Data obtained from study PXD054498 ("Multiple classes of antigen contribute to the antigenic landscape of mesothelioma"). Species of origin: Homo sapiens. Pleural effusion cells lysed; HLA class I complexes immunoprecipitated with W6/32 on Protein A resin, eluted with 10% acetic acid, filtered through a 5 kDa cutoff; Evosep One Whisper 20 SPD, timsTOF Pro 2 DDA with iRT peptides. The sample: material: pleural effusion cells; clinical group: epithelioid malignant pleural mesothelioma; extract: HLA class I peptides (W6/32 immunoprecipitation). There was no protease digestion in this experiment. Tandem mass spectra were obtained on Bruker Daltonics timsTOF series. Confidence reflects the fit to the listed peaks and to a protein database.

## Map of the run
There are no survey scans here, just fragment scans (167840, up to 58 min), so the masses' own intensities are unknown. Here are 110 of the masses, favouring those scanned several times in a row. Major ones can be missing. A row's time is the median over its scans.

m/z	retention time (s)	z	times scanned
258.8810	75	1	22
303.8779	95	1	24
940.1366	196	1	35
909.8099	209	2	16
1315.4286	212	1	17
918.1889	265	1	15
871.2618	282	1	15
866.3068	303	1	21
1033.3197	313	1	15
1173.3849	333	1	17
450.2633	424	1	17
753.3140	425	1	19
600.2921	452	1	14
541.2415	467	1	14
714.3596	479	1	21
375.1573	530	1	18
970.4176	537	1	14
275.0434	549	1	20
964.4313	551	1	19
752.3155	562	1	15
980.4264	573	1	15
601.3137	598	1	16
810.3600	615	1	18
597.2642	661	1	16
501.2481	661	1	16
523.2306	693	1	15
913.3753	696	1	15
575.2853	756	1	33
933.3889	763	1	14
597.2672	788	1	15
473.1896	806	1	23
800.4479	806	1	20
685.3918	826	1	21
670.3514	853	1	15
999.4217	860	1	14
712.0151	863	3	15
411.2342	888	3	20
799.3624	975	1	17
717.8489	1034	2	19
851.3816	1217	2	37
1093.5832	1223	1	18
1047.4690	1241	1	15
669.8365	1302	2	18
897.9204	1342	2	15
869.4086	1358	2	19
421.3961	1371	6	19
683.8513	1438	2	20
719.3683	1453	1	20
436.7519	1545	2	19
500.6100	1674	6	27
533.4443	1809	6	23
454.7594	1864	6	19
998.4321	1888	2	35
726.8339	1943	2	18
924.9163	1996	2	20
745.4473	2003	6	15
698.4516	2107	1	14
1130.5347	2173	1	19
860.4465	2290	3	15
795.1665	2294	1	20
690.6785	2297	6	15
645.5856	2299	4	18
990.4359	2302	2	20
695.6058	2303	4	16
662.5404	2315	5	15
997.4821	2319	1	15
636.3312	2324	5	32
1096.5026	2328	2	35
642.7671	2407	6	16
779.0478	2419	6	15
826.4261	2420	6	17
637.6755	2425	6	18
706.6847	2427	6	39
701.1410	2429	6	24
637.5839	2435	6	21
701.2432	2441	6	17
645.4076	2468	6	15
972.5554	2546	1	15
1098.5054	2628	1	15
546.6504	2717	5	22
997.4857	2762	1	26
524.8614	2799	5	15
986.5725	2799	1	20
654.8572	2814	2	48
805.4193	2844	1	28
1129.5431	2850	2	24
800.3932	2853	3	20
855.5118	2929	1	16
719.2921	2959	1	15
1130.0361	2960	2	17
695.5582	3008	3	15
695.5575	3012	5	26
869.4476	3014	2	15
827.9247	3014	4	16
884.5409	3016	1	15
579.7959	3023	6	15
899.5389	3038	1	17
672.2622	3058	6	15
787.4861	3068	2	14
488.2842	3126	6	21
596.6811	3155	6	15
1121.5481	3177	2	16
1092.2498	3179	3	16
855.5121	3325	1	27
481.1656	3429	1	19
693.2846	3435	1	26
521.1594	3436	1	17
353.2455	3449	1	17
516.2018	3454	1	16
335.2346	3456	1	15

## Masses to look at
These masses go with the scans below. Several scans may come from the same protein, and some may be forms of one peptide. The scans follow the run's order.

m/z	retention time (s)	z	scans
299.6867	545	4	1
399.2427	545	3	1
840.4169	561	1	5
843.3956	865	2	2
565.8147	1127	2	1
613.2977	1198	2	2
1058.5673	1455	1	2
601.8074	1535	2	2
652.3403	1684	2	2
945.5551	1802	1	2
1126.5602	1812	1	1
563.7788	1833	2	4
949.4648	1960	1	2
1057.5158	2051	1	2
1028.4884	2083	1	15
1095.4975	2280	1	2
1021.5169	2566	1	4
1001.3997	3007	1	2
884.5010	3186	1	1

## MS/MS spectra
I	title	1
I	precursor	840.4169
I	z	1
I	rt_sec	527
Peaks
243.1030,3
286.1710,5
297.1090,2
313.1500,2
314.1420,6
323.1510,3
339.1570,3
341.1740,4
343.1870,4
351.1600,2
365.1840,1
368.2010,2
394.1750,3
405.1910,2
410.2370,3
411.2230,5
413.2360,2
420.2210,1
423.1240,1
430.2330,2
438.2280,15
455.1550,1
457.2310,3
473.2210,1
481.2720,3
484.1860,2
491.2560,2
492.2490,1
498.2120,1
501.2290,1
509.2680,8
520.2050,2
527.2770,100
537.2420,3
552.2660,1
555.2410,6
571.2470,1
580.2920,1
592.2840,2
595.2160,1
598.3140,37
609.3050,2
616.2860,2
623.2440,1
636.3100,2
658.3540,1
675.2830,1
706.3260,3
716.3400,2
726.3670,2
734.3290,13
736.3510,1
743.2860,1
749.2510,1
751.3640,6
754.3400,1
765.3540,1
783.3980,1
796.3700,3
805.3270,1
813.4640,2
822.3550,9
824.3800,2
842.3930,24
Peak labels: y(6) = 527.2770, y(7) = 598.3140, PSGPV internal = 438.2280, b(8)-NH3 = 734.3290, y(6)-H2O = 509.2680, b(6) = 555.2410, b(8) = 751.3640, b(3) = 314.1420, y(3) = 286.1710, SGPV internal = 341.1740, y(4) = 343.1870, b(6)-H2O = 537.2420, b(2) = 243.1030, PSGP internal = 339.1570, b(4)-NH3 = 394.1750, y(8) = 726.3670, APSG internal = 313.1500, y(5) = 430.2330, b(5) = 498.2120, y(7)-H2O = 580.2920
Candidate: NQAPSGPVA (secure, 99%)
Source protein: Clathrin interactor 1 (CLINT1, Q14677)

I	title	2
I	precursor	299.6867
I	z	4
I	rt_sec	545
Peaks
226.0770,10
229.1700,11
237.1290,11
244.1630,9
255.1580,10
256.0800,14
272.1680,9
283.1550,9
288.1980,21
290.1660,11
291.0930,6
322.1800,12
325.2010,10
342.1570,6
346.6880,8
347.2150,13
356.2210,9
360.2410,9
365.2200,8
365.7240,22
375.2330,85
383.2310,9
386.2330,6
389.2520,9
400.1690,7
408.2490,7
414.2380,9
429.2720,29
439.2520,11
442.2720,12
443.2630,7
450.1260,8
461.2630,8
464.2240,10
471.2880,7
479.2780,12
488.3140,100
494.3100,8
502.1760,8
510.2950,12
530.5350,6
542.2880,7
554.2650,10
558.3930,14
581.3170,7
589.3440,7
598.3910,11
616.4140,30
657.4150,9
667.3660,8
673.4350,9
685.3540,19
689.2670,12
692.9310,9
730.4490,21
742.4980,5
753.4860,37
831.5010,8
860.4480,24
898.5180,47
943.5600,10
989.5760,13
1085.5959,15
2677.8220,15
Peak labels: y(4) = 488.3140, y(3) = 375.2330, y(5) = 616.4140, y(7)^2 = 365.7240, y(2) = 288.1980, y(7) = 730.4490, b(3)-H2O = 347.2150, b(2) = 237.1290, y(5)-H2O = 598.3910, y(7)^3 = 244.1630, GGKI internal = 356.2210, y(6) = 673.4350, b(3) = 365.2200, y(8) = 831.5010, y(4)-NH3 = 471.2880, VKTG internal = 386.2330
Candidate: HVKTGGKISLR (secure, 99%)
Source protein: BAG family molecular chaperone regulator 5 (BAG5, Q9UL15)

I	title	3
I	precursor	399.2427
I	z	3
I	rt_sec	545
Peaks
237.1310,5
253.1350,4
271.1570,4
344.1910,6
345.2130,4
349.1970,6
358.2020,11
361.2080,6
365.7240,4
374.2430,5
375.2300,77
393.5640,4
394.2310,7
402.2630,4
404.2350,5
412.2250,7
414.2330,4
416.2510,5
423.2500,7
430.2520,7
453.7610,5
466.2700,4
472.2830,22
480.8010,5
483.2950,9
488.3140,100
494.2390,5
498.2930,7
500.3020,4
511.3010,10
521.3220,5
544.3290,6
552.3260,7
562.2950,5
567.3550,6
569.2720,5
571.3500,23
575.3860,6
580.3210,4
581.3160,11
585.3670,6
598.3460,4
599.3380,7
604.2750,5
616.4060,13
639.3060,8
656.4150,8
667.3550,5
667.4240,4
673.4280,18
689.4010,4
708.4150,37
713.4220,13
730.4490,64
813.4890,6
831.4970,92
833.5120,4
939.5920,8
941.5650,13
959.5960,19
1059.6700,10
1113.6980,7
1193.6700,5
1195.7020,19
Same neutral mass as scan 2, at another charge and at about the same time. The peaks in common include that scan's b(2), y(3), y(4), y(5), y(6), y(7), y(7)^2 and y(8).
Peak labels: y(4) = 488.3140, y(8) = 831.4970, y(3) = 375.2300, y(7) = 730.4490, b(7) = 708.4150, y(9) = 959.5960, prec = 1195.7020, y(6) = 673.4280, y(9)-H2O = 941.5650, y(5) = 616.4060, y(7)-NH3 = 713.4220, y(3)-NH3 = 358.2020, b(10)^2 = 511.3010, a(6) = 552.3260, y(8)-H2O = 813.4890, KTGG internal = 344.1910, b(2) = 237.1310, y(10)-NH3^2 = 521.3220, b(6)-H2O = 562.2950, y(8)^2 = 416.2510, b(4) = 466.2700, prec-NH3^3 = 393.5640, y(7)^2 = 365.7240, b(6) = 580.3210
Candidate: HVKTGGKISLR (secure, 99%)
Source protein: BAG family molecular chaperone regulator 5 (BAG5, Q9UL15)

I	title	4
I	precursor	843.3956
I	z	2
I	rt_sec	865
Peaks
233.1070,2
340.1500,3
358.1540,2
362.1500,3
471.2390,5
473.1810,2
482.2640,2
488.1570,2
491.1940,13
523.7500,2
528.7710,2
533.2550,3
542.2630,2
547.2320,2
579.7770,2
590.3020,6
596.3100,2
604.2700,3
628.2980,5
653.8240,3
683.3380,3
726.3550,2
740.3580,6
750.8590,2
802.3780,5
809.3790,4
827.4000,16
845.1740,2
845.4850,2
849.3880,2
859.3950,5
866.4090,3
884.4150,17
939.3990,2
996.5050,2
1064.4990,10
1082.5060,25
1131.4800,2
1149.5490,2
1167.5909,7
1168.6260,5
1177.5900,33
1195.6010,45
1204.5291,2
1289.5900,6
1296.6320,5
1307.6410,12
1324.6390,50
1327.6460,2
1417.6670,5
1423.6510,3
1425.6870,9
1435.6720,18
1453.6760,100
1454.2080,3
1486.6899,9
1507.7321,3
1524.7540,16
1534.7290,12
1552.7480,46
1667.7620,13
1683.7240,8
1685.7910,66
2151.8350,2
Peak labels: b(16) = 1453.6760, prec = 1685.7910, b(15) = 1324.6390, b(17) = 1552.7480, b(14) = 1195.6010, b(14)-H2O = 1177.5900, b(13) = 1082.5060, b(16)-H2O = 1435.6720, b(11) = 884.4150, b(10) = 827.4000, a(17) = 1524.7540, y(4) = 491.1940, b(17)-H2O = 1534.7290, b(15)-NH3 = 1307.6410, b(13)-H2O = 1064.4990, y(16) = 1486.6899, a(16) = 1425.6870, a(14) = 1167.5909, b(9) = 740.3580, a(15) = 1296.6320, y(7) = 802.3780, y(8) = 859.3950, IEEV internal = 471.2390, b(10)-H2O = 809.3790, b(15)-H2O^2 = 653.8240, EEV-H2O internal = 340.1500, b(13)-NH3^2 = 533.2550, b(8) = 683.3380, y(3) = 362.1500, y(5) = 604.2700, b(11)-H2O = 866.4090, y(4)-H2O = 473.1810, y(2) = 233.1070, y(13) = 1204.5291, b(7) = 596.3100, b(5) = 482.2640, EEV internal = 358.1540
Candidate: AQGPKGGSGSGPTIEEVD (secure, 99%)
Source protein: Heat shock 70 kDa protein 1A (HSPA1A, P0DMV8)

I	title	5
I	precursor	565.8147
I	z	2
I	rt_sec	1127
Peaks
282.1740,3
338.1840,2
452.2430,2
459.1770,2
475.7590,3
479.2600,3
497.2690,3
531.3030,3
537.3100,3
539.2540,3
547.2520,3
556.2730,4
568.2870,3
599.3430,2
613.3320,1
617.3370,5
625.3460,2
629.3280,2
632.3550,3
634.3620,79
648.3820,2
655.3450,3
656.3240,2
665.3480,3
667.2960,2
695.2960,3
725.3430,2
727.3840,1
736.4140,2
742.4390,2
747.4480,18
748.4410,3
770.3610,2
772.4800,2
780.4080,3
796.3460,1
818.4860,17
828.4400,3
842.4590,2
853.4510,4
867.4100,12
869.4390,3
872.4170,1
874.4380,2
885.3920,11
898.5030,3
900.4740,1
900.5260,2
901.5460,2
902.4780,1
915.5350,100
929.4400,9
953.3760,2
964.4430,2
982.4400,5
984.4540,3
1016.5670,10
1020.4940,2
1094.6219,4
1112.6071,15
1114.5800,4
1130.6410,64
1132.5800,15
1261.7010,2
Peak labels: y(8) = 915.5350, y(5) = 634.3620, y(6) = 747.4480, y(7) = 818.4860, y(5)-NH3 = 617.3370, y(4) = 537.3100, y(6) iso1 = 748.4410, b(5) = 497.2690, b(5)-H2O = 479.2600, y(8)-NH3 = 898.5030, PAIPSF internal = 613.3320
Candidate: NTPAIPSFKR (secure, 99%)
Source protein: Alpha-methylacyl-CoA racemase (AMACR, Q9UHK6)

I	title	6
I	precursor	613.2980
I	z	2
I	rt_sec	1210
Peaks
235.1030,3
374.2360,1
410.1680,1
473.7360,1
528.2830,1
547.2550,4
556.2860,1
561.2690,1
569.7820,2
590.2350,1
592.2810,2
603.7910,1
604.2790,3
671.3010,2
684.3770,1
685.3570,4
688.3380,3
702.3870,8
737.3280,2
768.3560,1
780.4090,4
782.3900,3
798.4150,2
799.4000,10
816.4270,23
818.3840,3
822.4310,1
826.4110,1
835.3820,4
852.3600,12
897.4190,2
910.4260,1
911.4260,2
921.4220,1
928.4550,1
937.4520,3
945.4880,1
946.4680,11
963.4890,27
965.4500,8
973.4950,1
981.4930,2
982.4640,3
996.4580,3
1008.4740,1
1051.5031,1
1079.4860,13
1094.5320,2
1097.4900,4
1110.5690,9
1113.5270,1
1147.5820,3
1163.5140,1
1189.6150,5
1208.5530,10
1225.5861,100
Peak labels: prec = 1225.5861, y(8) = 963.4890, y(7) = 816.4270, b(9) = 1079.4860, b(7) = 852.3600, y(8)-NH3 = 946.4680, y(7)-NH3 = 799.4000, y(9) = 1110.5690, y(6) = 702.3870, b(8) = 965.4500, y(6)-NH3 = 685.3570, a(8) = 937.4520, prec-H2O^2 = 604.2790, a(2) = 235.1030, b(6) = 737.3280, y(7)-H2O = 798.4150, y(6)-H2O = 684.3770, y(8)-H2O = 945.4880, y(3) = 374.2360, y(8)-NH3^2 = 473.7360, a(9) = 1051.5031, b(3) = 410.1680
Candidate: DFFNGRDLNK (secure, 99%)
Source protein: Heat shock 70 kDa protein 1A (HSPA1A, P0DMV8)

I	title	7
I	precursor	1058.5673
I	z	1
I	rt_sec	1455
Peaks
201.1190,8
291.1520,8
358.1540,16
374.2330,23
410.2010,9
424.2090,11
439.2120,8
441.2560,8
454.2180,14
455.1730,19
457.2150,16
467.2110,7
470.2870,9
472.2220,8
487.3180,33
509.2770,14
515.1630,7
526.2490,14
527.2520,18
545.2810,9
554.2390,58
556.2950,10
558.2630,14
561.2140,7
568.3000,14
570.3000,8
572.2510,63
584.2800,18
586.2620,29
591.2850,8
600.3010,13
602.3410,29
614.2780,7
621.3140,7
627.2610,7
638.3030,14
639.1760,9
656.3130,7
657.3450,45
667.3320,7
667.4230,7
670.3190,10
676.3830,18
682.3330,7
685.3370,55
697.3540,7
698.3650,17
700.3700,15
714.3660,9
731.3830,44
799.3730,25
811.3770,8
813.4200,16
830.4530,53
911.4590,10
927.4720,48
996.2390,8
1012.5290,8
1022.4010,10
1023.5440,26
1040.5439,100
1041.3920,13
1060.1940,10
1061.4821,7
Peak labels: prec-H2O = 1040.5439, b(5) = 572.2510, b(5)-H2O = 554.2390, b(6) = 685.3370, y(7) = 830.4530, b(8) = 927.4720, a(6) = 657.3450, y(6) = 731.3830, y(4) = 487.3180, y(5) = 602.3410, b(7) = 799.3730, y(3) = 374.2330, EDI internal = 358.1540, y(7)-NH3 = 813.4200, b(4) = 457.2150, y(4)-NH3 = 470.2870, y(6)-NH3 = 714.3660, b(4)-H2O = 439.2120, a(2) = 201.1190, b(6)-H2O = 667.3320
Candidate: EVVEDINKL (favoured, 80%)
Source protein: BAG family molecular chaperone regulator 5 (BAG5, Q9UL15), if the peptide is right

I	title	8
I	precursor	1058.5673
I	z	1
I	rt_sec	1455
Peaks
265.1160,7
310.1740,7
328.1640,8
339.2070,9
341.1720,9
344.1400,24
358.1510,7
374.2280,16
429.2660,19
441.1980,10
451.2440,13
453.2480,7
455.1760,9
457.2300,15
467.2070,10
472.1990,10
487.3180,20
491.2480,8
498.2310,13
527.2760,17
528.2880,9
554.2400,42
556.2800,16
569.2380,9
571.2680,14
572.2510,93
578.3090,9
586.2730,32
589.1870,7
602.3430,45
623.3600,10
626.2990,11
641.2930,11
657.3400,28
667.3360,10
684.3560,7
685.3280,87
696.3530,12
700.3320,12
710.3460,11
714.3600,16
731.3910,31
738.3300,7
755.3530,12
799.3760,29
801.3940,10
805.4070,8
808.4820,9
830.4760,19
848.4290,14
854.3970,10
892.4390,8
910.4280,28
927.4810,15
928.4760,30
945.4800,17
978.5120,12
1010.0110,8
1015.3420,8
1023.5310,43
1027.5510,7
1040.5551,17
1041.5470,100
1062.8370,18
Peak labels: prec-NH3 = 1041.5470, b(5) = 572.2510, b(6) = 685.3280, y(5) = 602.3430, b(5)-H2O = 554.2400, y(6) = 731.3910, b(7) = 799.3760, a(6) = 657.3400, b(8)-NH3 = 910.4280, VED internal = 344.1400, y(4) = 487.3180, y(7) = 830.4760, prec-H2O = 1040.5551, y(6)-NH3 = 714.3600, y(3) = 374.2280, b(8) = 927.4810, b(4) = 457.2300, b(6)-H2O = 667.3360, EDIN internal = 472.1990
Candidate: EVVEDINKL (probable, 95%)
Source protein: BAG family molecular chaperone regulator 5 (BAG5, Q9UL15)

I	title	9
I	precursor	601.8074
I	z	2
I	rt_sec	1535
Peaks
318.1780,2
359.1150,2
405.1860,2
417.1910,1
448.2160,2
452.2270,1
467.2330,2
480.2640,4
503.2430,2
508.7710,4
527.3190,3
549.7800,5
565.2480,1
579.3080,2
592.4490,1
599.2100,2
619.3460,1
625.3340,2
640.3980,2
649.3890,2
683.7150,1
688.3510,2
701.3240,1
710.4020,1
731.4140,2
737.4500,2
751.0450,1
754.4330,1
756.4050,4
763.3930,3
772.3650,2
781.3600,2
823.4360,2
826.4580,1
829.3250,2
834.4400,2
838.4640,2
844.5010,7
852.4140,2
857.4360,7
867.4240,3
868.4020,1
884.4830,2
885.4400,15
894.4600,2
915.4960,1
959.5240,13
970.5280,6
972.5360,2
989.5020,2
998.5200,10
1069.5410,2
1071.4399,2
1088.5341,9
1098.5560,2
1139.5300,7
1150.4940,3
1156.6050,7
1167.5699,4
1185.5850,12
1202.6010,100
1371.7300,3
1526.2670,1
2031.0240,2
Peak labels: prec = 1202.6010, b(7) = 885.4400, y(7) = 959.5240, b(8) = 998.5200, y(6) = 844.5010, a(7) = 857.4360, a(8) = 970.5280, b(6) = 756.4050, y(7)^2 = 480.2640, b(7)-H2O = 867.4240, LRKE internal = 527.3190, y(2) = 318.1780, y(5) = 731.4140, b(3) = 359.1150, b(7)-NH3 = 868.4020
Candidate: NEDLRKELW (secure, 99%)
Source protein: E3 ISG15--protein ligase HERC5 (HERC5, Q9UII4)

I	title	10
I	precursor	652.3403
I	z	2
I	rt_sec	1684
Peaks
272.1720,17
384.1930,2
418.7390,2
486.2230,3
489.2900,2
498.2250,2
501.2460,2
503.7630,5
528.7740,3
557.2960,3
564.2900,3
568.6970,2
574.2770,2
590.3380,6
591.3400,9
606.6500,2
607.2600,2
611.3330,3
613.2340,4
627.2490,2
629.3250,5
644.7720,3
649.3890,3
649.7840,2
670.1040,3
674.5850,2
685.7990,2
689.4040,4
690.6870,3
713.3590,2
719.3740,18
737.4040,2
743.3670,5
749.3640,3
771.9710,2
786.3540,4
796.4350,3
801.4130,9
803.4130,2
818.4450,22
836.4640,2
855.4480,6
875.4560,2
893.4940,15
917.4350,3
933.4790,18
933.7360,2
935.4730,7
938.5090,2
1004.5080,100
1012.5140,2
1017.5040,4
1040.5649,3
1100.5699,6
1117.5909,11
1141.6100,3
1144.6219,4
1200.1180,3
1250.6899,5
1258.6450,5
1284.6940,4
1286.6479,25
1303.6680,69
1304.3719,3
Peak labels: y(8) = 1004.5080, prec = 1303.6680, y(6) = 818.4450, y(7) = 933.4790, y(5) = 719.3740, a(2) = 272.1720, y(9) = 1117.5909, y(6)-NH3 = 801.4130, y(9)-NH3 = 1100.5699, y(4) = 590.3380, b(4) = 486.2230, y(3) = 489.2900
Candidate: WIADVETKRW (secure, 99%)
Source protein: E3 ISG15--protein ligase HERC5 (HERC5, Q9UII4)

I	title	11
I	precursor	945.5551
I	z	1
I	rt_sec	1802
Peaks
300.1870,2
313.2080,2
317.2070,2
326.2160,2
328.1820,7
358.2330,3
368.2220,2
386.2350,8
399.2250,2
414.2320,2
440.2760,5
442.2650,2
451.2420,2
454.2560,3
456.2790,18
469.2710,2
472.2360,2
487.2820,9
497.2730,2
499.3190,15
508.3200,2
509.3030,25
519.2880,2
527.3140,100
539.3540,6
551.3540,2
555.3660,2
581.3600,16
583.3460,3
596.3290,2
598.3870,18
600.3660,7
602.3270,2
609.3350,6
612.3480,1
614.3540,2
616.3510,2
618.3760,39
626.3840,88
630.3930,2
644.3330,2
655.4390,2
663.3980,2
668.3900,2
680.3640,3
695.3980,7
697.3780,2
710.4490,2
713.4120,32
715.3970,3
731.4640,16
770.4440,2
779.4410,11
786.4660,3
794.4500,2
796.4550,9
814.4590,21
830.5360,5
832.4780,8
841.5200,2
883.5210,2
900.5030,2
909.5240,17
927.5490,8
Peak labels: b(5) = 527.3140, b(6) = 626.3840, y(6) = 618.3760, b(7) = 713.4120, b(5)-H2O = 509.3030, b(8) = 814.4590, a(6) = 598.3870, b(4) = 456.2790, y(7) = 731.4640, a(5) = 499.3190, b(8)-H2O = 796.4550, prec-H2O = 927.5490, KAVS internal = 386.2350, y(6)-H2O = 600.3660, b(3) = 328.1820, b(7)-H2O = 695.3980, y(8) = 830.5360, a(8) = 786.4660, a(3) = 300.1870
Candidate: DVIKAVSTI (secure, 99%)
Source protein: Integrator complex assembly factor WDR73 (WDR73, Q6P4I2)

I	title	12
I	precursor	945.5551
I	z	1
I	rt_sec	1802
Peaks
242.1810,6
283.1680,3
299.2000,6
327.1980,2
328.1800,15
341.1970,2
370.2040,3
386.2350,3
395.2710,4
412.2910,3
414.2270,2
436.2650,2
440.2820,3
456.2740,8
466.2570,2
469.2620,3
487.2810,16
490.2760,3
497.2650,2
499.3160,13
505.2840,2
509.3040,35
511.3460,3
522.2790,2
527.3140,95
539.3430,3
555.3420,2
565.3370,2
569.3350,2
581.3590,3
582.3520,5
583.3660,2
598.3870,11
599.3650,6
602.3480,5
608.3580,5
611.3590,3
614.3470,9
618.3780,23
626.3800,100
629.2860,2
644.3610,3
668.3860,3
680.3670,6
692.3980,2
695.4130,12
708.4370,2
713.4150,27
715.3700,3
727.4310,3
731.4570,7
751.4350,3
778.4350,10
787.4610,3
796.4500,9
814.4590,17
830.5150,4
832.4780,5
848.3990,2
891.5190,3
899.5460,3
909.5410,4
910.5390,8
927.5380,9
Same precursor as scan 11 and at about the same time. Shared peaks include scan 11's b(3), b(4), b(5), b(6), b(7), b(8), y(6) and y(7).
Peak labels: b(6) = 626.3800, b(5) = 527.3140, b(5)-H2O = 509.3040, b(7) = 713.4150, y(6) = 618.3780, b(8) = 814.4590, b(3) = 328.1800, a(5) = 499.3160, b(7)-H2O = 695.4130, a(6) = 598.3870, prec-H2O = 927.5380, b(8)-H2O = 796.4500, b(4) = 456.2740, y(7) = 731.4570, IK internal = 242.1810, KAV internal = 299.2000, b(6)-H2O = 608.3580, y(8) = 830.5150, VIKA internal = 412.2910, y(5) = 490.2760, KAVS internal = 386.2350
Candidate: DVIKAVSTI (secure, 99%)
Source protein: Integrator complex assembly factor WDR73 (WDR73, Q6P4I2)

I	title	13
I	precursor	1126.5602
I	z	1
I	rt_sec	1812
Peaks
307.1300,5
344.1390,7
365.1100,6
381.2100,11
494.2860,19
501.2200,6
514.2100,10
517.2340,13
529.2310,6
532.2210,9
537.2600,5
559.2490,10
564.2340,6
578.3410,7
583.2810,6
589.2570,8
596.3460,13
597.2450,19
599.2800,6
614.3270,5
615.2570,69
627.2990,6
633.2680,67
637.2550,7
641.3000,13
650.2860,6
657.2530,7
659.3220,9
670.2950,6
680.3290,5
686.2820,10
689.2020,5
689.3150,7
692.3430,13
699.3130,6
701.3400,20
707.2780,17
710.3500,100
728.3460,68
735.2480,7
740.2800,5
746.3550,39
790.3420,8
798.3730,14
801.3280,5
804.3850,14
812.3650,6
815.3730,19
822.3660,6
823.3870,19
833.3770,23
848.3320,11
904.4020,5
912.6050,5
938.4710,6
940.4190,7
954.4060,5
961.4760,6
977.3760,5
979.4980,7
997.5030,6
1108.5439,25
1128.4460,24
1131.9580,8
Peak labels: y(6) = 710.3500, b(6)-H2O = 615.2570, b(7)-H2O = 728.3460, b(6) = 633.2680, b(7) = 746.3550, prec-H2O = 1108.5439, b(8) = 833.3770, y(4) = 494.2860, b(8)-H2O = 815.3730, y(6)-H2O = 692.3430, y(3) = 381.2100, b(5)-H2O = 514.2100, b(5) = 532.2210, IDD internal = 344.1390, y(8) = 938.4710, b(9) = 961.4760
Candidate: STIDDTISKF (secure, 99%)
Source protein: Clathrin interactor 1 (CLINT1, Q14677)

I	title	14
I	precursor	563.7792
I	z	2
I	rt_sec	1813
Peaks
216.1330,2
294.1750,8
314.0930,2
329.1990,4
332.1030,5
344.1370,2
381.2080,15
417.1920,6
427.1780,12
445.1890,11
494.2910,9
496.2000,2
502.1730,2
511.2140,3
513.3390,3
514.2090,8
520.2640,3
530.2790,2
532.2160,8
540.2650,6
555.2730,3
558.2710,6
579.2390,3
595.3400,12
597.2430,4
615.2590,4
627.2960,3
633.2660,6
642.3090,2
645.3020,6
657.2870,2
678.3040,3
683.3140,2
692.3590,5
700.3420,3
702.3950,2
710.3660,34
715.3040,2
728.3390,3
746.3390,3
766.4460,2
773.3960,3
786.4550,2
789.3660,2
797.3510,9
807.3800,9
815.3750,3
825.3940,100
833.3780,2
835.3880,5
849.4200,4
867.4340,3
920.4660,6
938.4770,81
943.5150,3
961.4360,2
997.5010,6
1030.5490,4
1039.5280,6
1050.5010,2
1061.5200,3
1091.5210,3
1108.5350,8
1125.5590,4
The same neutral mass as scan 13, in a different charge state and at about the same time. Shared peaks include that scan's b(5), b(6), b(7), b(8), y(3), y(4), y(6) and y(8).
Peak labels: y(7) = 825.3940, y(8) = 938.4770, y(6) = 710.3660, y(3) = 381.2080, y(5) = 595.3400, TIDD internal = 445.1890, y(7)-H2O = 807.3800, y(4) = 494.2910, b(5)-H2O = 514.2090, b(5) = 532.2160, y(2) = 294.1750, y(8)-H2O = 920.4660, b(6) = 633.2660, y(9) = 1039.5280, b(4) = 417.1920, y(6)-H2O = 692.3590, DDT internal = 332.1030, b(6)-H2O = 615.2590, b(7)-H2O = 728.3390, y(9)^2 = 520.2640, b(7) = 746.3390, prec-NH3^2 = 555.2730, b(8)-H2O = 815.3750, DDT-H2O internal = 314.0930, b(8) = 833.3780, SK internal = 216.1330, IDD internal = 344.1370
Candidate: STIDDTISKF (secure, 99%)
Source protein: Clathrin interactor 1 (CLINT1, Q14677)

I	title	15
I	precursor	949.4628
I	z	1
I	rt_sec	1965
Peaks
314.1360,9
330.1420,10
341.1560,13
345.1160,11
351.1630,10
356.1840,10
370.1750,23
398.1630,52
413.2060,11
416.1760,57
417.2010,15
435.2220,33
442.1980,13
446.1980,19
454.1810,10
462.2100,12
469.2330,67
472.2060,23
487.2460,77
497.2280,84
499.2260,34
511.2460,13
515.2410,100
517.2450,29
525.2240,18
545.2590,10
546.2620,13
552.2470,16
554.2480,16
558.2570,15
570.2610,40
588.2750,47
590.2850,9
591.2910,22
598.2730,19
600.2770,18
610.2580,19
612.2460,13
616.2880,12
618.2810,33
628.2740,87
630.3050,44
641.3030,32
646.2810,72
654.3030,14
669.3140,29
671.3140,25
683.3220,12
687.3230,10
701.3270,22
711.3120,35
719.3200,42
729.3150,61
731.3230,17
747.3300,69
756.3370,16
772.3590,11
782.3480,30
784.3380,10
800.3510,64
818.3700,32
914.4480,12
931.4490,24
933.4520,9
Peak labels: b(6) = 515.2410, b(7)-H2O = 628.2740, b(6)-H2O = 497.2280, a(6) = 487.2460, b(7) = 646.2810, b(8) = 747.3300, b(9)-H2O = 800.3510, b(8)-H2O = 729.3150, b(5) = 416.1760, b(5)-H2O = 398.1630, y(4) = 435.2220, a(7) = 618.2810, b(9) = 818.3700, prec-H2O = 931.4490
Candidate: ETAGGVMTAL (probable, 95%)
Source protein: Heat shock 70 kDa protein 1A (HSPA1A, P0DMV8) (or a close relative)

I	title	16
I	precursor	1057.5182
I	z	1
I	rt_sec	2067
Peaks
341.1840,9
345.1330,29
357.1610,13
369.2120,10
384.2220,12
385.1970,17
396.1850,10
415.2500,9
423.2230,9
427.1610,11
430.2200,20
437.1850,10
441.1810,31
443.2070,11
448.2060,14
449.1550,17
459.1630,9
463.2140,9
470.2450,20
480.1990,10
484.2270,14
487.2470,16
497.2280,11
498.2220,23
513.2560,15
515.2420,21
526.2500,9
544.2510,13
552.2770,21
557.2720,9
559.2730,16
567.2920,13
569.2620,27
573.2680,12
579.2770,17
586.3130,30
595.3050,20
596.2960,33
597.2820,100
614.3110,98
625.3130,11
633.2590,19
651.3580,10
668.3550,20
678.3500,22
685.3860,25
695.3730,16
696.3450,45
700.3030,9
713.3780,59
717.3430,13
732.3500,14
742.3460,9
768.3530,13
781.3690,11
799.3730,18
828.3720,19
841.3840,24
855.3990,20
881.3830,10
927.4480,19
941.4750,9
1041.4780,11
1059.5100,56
Peak labels: b(6)-NH3 = 597.2820, b(6) = 614.3110, b(7) = 713.3780, b(7)-NH3 = 696.3450, b(6)-H2O = 596.2960, b(4)-NH3 = 441.1810, a(6) = 586.3130, b(3) = 345.1330, a(7) = 685.3860, b(5)-NH3 = 498.2220, b(5) = 515.2420, a(5) = 487.2470, b(7)-H2O = 695.3730, NLGV internal = 384.2220, b(5)-H2O = 497.2280
Candidate: TENLGVVYY (secure, 99%)
Source protein: DnaJ homolog subfamily B member 14 (DNAJB14, Q8TBM8)

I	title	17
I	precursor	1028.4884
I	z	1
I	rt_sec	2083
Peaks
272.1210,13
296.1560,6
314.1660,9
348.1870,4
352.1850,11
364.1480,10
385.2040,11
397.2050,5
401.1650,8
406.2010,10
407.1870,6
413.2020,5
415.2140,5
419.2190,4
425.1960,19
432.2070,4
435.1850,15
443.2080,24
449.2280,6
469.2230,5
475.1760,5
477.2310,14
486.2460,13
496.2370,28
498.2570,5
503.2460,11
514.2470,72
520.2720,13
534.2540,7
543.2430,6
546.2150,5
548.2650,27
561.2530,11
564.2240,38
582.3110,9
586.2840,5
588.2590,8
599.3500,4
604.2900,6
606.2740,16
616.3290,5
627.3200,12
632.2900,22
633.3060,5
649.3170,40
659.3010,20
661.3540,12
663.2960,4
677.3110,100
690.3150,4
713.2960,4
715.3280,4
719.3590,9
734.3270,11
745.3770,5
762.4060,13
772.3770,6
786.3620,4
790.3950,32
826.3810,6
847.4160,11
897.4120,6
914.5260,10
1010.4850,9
Peak labels: b(6) = 677.3110, b(5) = 514.2470, a(6) = 649.3170, b(7) = 790.3950, b(5)-H2O = 496.2370, b(4) = 443.2080, b(6)-H2O = 659.3010, b(4)-H2O = 425.1960, AEAY internal = 435.1850, EAYL internal = 477.2310, a(5) = 486.2460, a(7) = 762.4060, AEA internal = 272.1210, IAEA internal = 385.2040, y(3) = 352.1850, b(8) = 847.4160, EAY internal = 364.1480, b(3) = 314.1660, prec-H2O = 1010.4850, b(7)-H2O = 772.3770, y(5) = 586.2840, a(4) = 415.2140, AYL internal = 348.1870, y(6) = 715.3280, y(7) = 786.3620
Candidate: EIAEAYLGY (secure, 99%)
Source protein: Heat shock 70 kDa protein 1A (HSPA1A, P0DMV8)

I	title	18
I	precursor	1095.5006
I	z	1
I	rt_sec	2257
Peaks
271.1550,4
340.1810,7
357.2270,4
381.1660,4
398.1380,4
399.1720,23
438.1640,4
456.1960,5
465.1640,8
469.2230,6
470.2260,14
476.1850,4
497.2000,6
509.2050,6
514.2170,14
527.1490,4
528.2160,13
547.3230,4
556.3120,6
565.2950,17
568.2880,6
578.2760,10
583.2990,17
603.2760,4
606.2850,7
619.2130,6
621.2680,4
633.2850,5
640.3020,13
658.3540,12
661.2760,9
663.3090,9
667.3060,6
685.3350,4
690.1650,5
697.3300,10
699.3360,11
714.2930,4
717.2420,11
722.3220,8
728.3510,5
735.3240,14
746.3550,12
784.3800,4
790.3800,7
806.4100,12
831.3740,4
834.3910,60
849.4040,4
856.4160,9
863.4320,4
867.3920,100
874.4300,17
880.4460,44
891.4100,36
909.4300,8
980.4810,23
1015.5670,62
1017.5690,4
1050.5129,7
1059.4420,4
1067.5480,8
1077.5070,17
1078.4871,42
Peak labels: y(7) = 867.3920, b(7) = 834.3910, prec-NH3 = 1078.4871, b(8) = 891.4100, y(3) = 399.1720, y(8) = 980.4810, prec-H2O = 1077.5070, y(4) = 528.2160, b(6) = 697.3300, PELEHG internal = 663.3090, IPE internal = 340.1810, PELEH internal = 606.2850, b(5) = 568.2880, PELE internal = 469.2230, y(3)-H2O = 381.1660
Candidate: DIPELEHGW (secure, 99%)
Source protein: Complement factor H (CFH, P08603)

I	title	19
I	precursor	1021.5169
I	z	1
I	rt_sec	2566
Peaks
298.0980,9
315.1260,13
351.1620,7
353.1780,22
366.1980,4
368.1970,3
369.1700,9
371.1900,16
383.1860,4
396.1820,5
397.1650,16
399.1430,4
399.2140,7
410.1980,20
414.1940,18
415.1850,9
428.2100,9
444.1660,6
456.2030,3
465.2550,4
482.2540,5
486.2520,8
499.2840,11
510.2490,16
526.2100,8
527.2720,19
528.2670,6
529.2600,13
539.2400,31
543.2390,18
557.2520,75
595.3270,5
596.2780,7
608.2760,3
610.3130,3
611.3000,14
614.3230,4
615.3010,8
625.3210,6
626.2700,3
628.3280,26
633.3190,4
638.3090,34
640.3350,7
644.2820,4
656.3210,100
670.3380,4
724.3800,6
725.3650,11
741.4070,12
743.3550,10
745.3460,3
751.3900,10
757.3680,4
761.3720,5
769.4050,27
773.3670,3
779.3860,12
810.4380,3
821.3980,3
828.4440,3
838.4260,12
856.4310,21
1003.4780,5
Peak labels: b(6) = 656.3210, b(5) = 557.2520, b(6)-H2O = 638.3090, b(5)-H2O = 539.2400, b(7) = 769.4050, a(6) = 628.3280, b(8) = 856.4310, b(4)-H2O = 410.1980, QGEV internal = 414.1940, b(3) = 371.1900, a(5) = 529.2600, QGE internal = 315.1260, b(8)-H2O = 838.4260, y(7) = 779.3860, a(7) = 741.4070, b(7)-H2O = 751.3900, b(4) = 428.2100, GEVL internal = 399.2140, y(7)-H2O = 761.3720, y(3) = 366.1980, y(6)-H2O = 633.3190, a(8) = 828.4440
Candidate: EIQGEVLSF (secure, 99%)
Source protein: BAG family molecular chaperone regulator 5 (BAG5, Q9UL15)

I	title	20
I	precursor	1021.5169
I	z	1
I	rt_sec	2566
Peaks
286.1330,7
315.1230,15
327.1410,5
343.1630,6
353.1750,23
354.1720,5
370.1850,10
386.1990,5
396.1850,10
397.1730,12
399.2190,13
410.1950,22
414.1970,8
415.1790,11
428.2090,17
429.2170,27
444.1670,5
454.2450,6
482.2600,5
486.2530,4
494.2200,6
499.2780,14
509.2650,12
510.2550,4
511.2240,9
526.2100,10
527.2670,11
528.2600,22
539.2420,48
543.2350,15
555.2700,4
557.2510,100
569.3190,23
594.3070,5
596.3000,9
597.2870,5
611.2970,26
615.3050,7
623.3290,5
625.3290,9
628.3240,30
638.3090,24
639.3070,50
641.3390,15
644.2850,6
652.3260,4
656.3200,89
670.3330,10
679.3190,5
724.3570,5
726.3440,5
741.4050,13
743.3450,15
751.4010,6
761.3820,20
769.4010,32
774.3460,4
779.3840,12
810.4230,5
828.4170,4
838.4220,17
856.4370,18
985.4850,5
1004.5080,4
Same precursor as scan 19 and at about the same time. Recurring here: scan 19's b(4), b(5), b(6), b(7), b(8) and y(7).
Peak labels: b(5) = 557.2510, b(6) = 656.3200, b(5)-H2O = 539.2420, b(7) = 769.4010, a(6) = 628.3240, b(6)-H2O = 638.3090, b(4)-H2O = 410.1950, y(7)-H2O = 761.3820, b(8) = 856.4370, b(4) = 428.2090, b(8)-H2O = 838.4220, QGE internal = 315.1230, a(7) = 741.4050, GEVL internal = 399.2190, y(7) = 779.3840, QGEV internal = 414.1970, GEV internal = 286.1330, y(5) = 594.3070
Candidate: EIQGEVLSF (secure, 99%)
Source protein: BAG family molecular chaperone regulator 5 (BAG5, Q9UL15)

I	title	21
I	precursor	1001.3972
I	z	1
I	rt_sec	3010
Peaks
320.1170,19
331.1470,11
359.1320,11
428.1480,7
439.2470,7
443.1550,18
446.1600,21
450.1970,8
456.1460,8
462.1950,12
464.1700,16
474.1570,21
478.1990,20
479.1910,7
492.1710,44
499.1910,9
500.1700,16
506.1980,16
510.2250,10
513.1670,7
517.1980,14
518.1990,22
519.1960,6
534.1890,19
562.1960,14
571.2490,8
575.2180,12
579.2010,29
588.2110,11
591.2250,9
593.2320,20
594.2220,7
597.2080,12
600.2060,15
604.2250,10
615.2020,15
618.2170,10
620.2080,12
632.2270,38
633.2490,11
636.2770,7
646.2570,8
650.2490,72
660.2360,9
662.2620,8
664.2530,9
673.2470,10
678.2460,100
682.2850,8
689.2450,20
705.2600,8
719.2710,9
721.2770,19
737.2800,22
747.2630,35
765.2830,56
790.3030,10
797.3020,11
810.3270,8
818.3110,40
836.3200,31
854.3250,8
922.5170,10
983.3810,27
Peak labels: b(6) = 678.2460, a(6) = 650.2490, b(7) = 765.2830, b(5) = 492.1710, b(8)-H2O = 818.3110, b(7)-H2O = 747.2630, b(8) = 836.3200, prec-H2O = 983.3810, a(7) = 737.2800, GDWS internal = 446.1600, b(5)-H2O = 474.1570, b(3) = 320.1170, a(5) = 464.1700, FGDW internal = 506.1980, b(4)-H2O = 359.1320, y(4) = 510.2250, b(6)-H2O = 660.2360, y(6)-H2O = 664.2530, y(6) = 682.2850
Candidate: GDFGDWSAF (secure, 99%)
Source protein: Clathrin interactor 1 (CLINT1, Q14677)

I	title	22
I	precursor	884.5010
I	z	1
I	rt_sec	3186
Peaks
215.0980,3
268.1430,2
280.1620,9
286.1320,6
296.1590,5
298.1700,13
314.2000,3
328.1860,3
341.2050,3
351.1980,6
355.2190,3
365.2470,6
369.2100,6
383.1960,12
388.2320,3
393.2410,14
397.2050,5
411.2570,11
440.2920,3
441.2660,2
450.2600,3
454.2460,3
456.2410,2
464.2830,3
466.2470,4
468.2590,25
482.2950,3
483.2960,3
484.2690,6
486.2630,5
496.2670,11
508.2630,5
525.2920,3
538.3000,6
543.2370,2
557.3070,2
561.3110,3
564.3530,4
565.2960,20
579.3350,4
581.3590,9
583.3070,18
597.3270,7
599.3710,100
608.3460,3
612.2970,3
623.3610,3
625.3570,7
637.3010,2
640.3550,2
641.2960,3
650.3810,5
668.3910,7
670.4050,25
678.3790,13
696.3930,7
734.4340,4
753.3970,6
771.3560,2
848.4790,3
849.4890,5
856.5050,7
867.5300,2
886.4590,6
Peak labels: y(6) = 599.3710, y(7) = 670.4050, b(6)-H2O = 565.2960, b(6) = 583.3070, PLS internal = 298.1700, b(7)-H2O = 678.3790, b(4) = 383.1960, PLSL internal = 411.2570, b(5) = 496.2670, y(6)-H2O = 581.3590, PLS-H2O internal = 280.1620, a(7) = 668.3910, b(7) = 696.3930, APLS internal = 369.2100, b(3) = 286.1320, b(8) = 753.3970, LSL internal = 314.2000, b(2) = 215.0980
Candidate: DVAPLSLGL (secure, 99%)
Source protein: Heat shock 70 kDa protein 1A (HSPA1A, P0DMV8) (or a close relative)

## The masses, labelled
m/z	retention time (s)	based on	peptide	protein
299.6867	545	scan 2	HVKTGGKISLR	BAG5
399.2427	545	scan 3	HVKTGGKISLR	BAG5
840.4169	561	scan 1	NQAPSGPVA	CLINT1
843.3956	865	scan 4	AQGPKGGSGSGPTIEEVD	HSPA1A
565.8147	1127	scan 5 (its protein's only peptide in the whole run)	NTPAIPSFKR	AMACR (rests on one peptide)
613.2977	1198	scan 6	DFFNGRDLNK	HSPA1A
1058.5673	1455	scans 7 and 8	EVVEDINKL	BAG5
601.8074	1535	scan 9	NEDLRKELW	HERC5
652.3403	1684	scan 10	WIADVETKRW	HERC5
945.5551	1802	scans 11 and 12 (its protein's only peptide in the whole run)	DVIKAVSTI	WDR73 (rests on one peptide)
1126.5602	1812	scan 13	STIDDTISKF	CLINT1
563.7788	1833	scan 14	STIDDTISKF	CLINT1
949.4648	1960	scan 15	ETAGGVMTAL	HSPA1A (or a close relative)
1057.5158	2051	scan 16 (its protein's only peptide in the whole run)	TENLGVVYY	DNAJB14 (rests on one peptide)
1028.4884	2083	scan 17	EIAEAYLGY	HSPA1A
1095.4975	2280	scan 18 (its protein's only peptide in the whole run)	DIPELEHGW	CFH (rests on one peptide)
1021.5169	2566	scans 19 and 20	EIQGEVLSF	BAG5
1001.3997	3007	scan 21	GDFGDWSAF	CLINT1
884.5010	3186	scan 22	DVAPLSLGL	HSPA1A (or a close relative)

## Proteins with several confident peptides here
- Scans 1, 13, 14 and 21: 3 peptides of Clathrin interactor 1 (CLINT1, Q14677). These scans cover residues 210-219 and 370-387 of its 625 residues.
- Scans 2, 3, 8, 19 and 20: 3 peptides of BAG family molecular chaperone regulator 5 (BAG5, Q9UL15). These scans cover residues 136-146, 244-252 and 378-386 of its 447 residues. Scan 7 may belong here too.
- Scans 4, 6, 15, 17 and 22: 5 peptides of Heat shock 70 kDa protein 1A (HSPA1A, P0DMV8). These scans cover residues 129-137, 352-361, 395-413 and 624-641 of its 641 residues. 2 of the peptides could also come from a close relative.
- Scans 9 and 10: 2 peptides of E3 ISG15--protein ligase HERC5 (HERC5, Q9UII4). These scans cover residues 399-408 and 703-711 of its 1024 residues.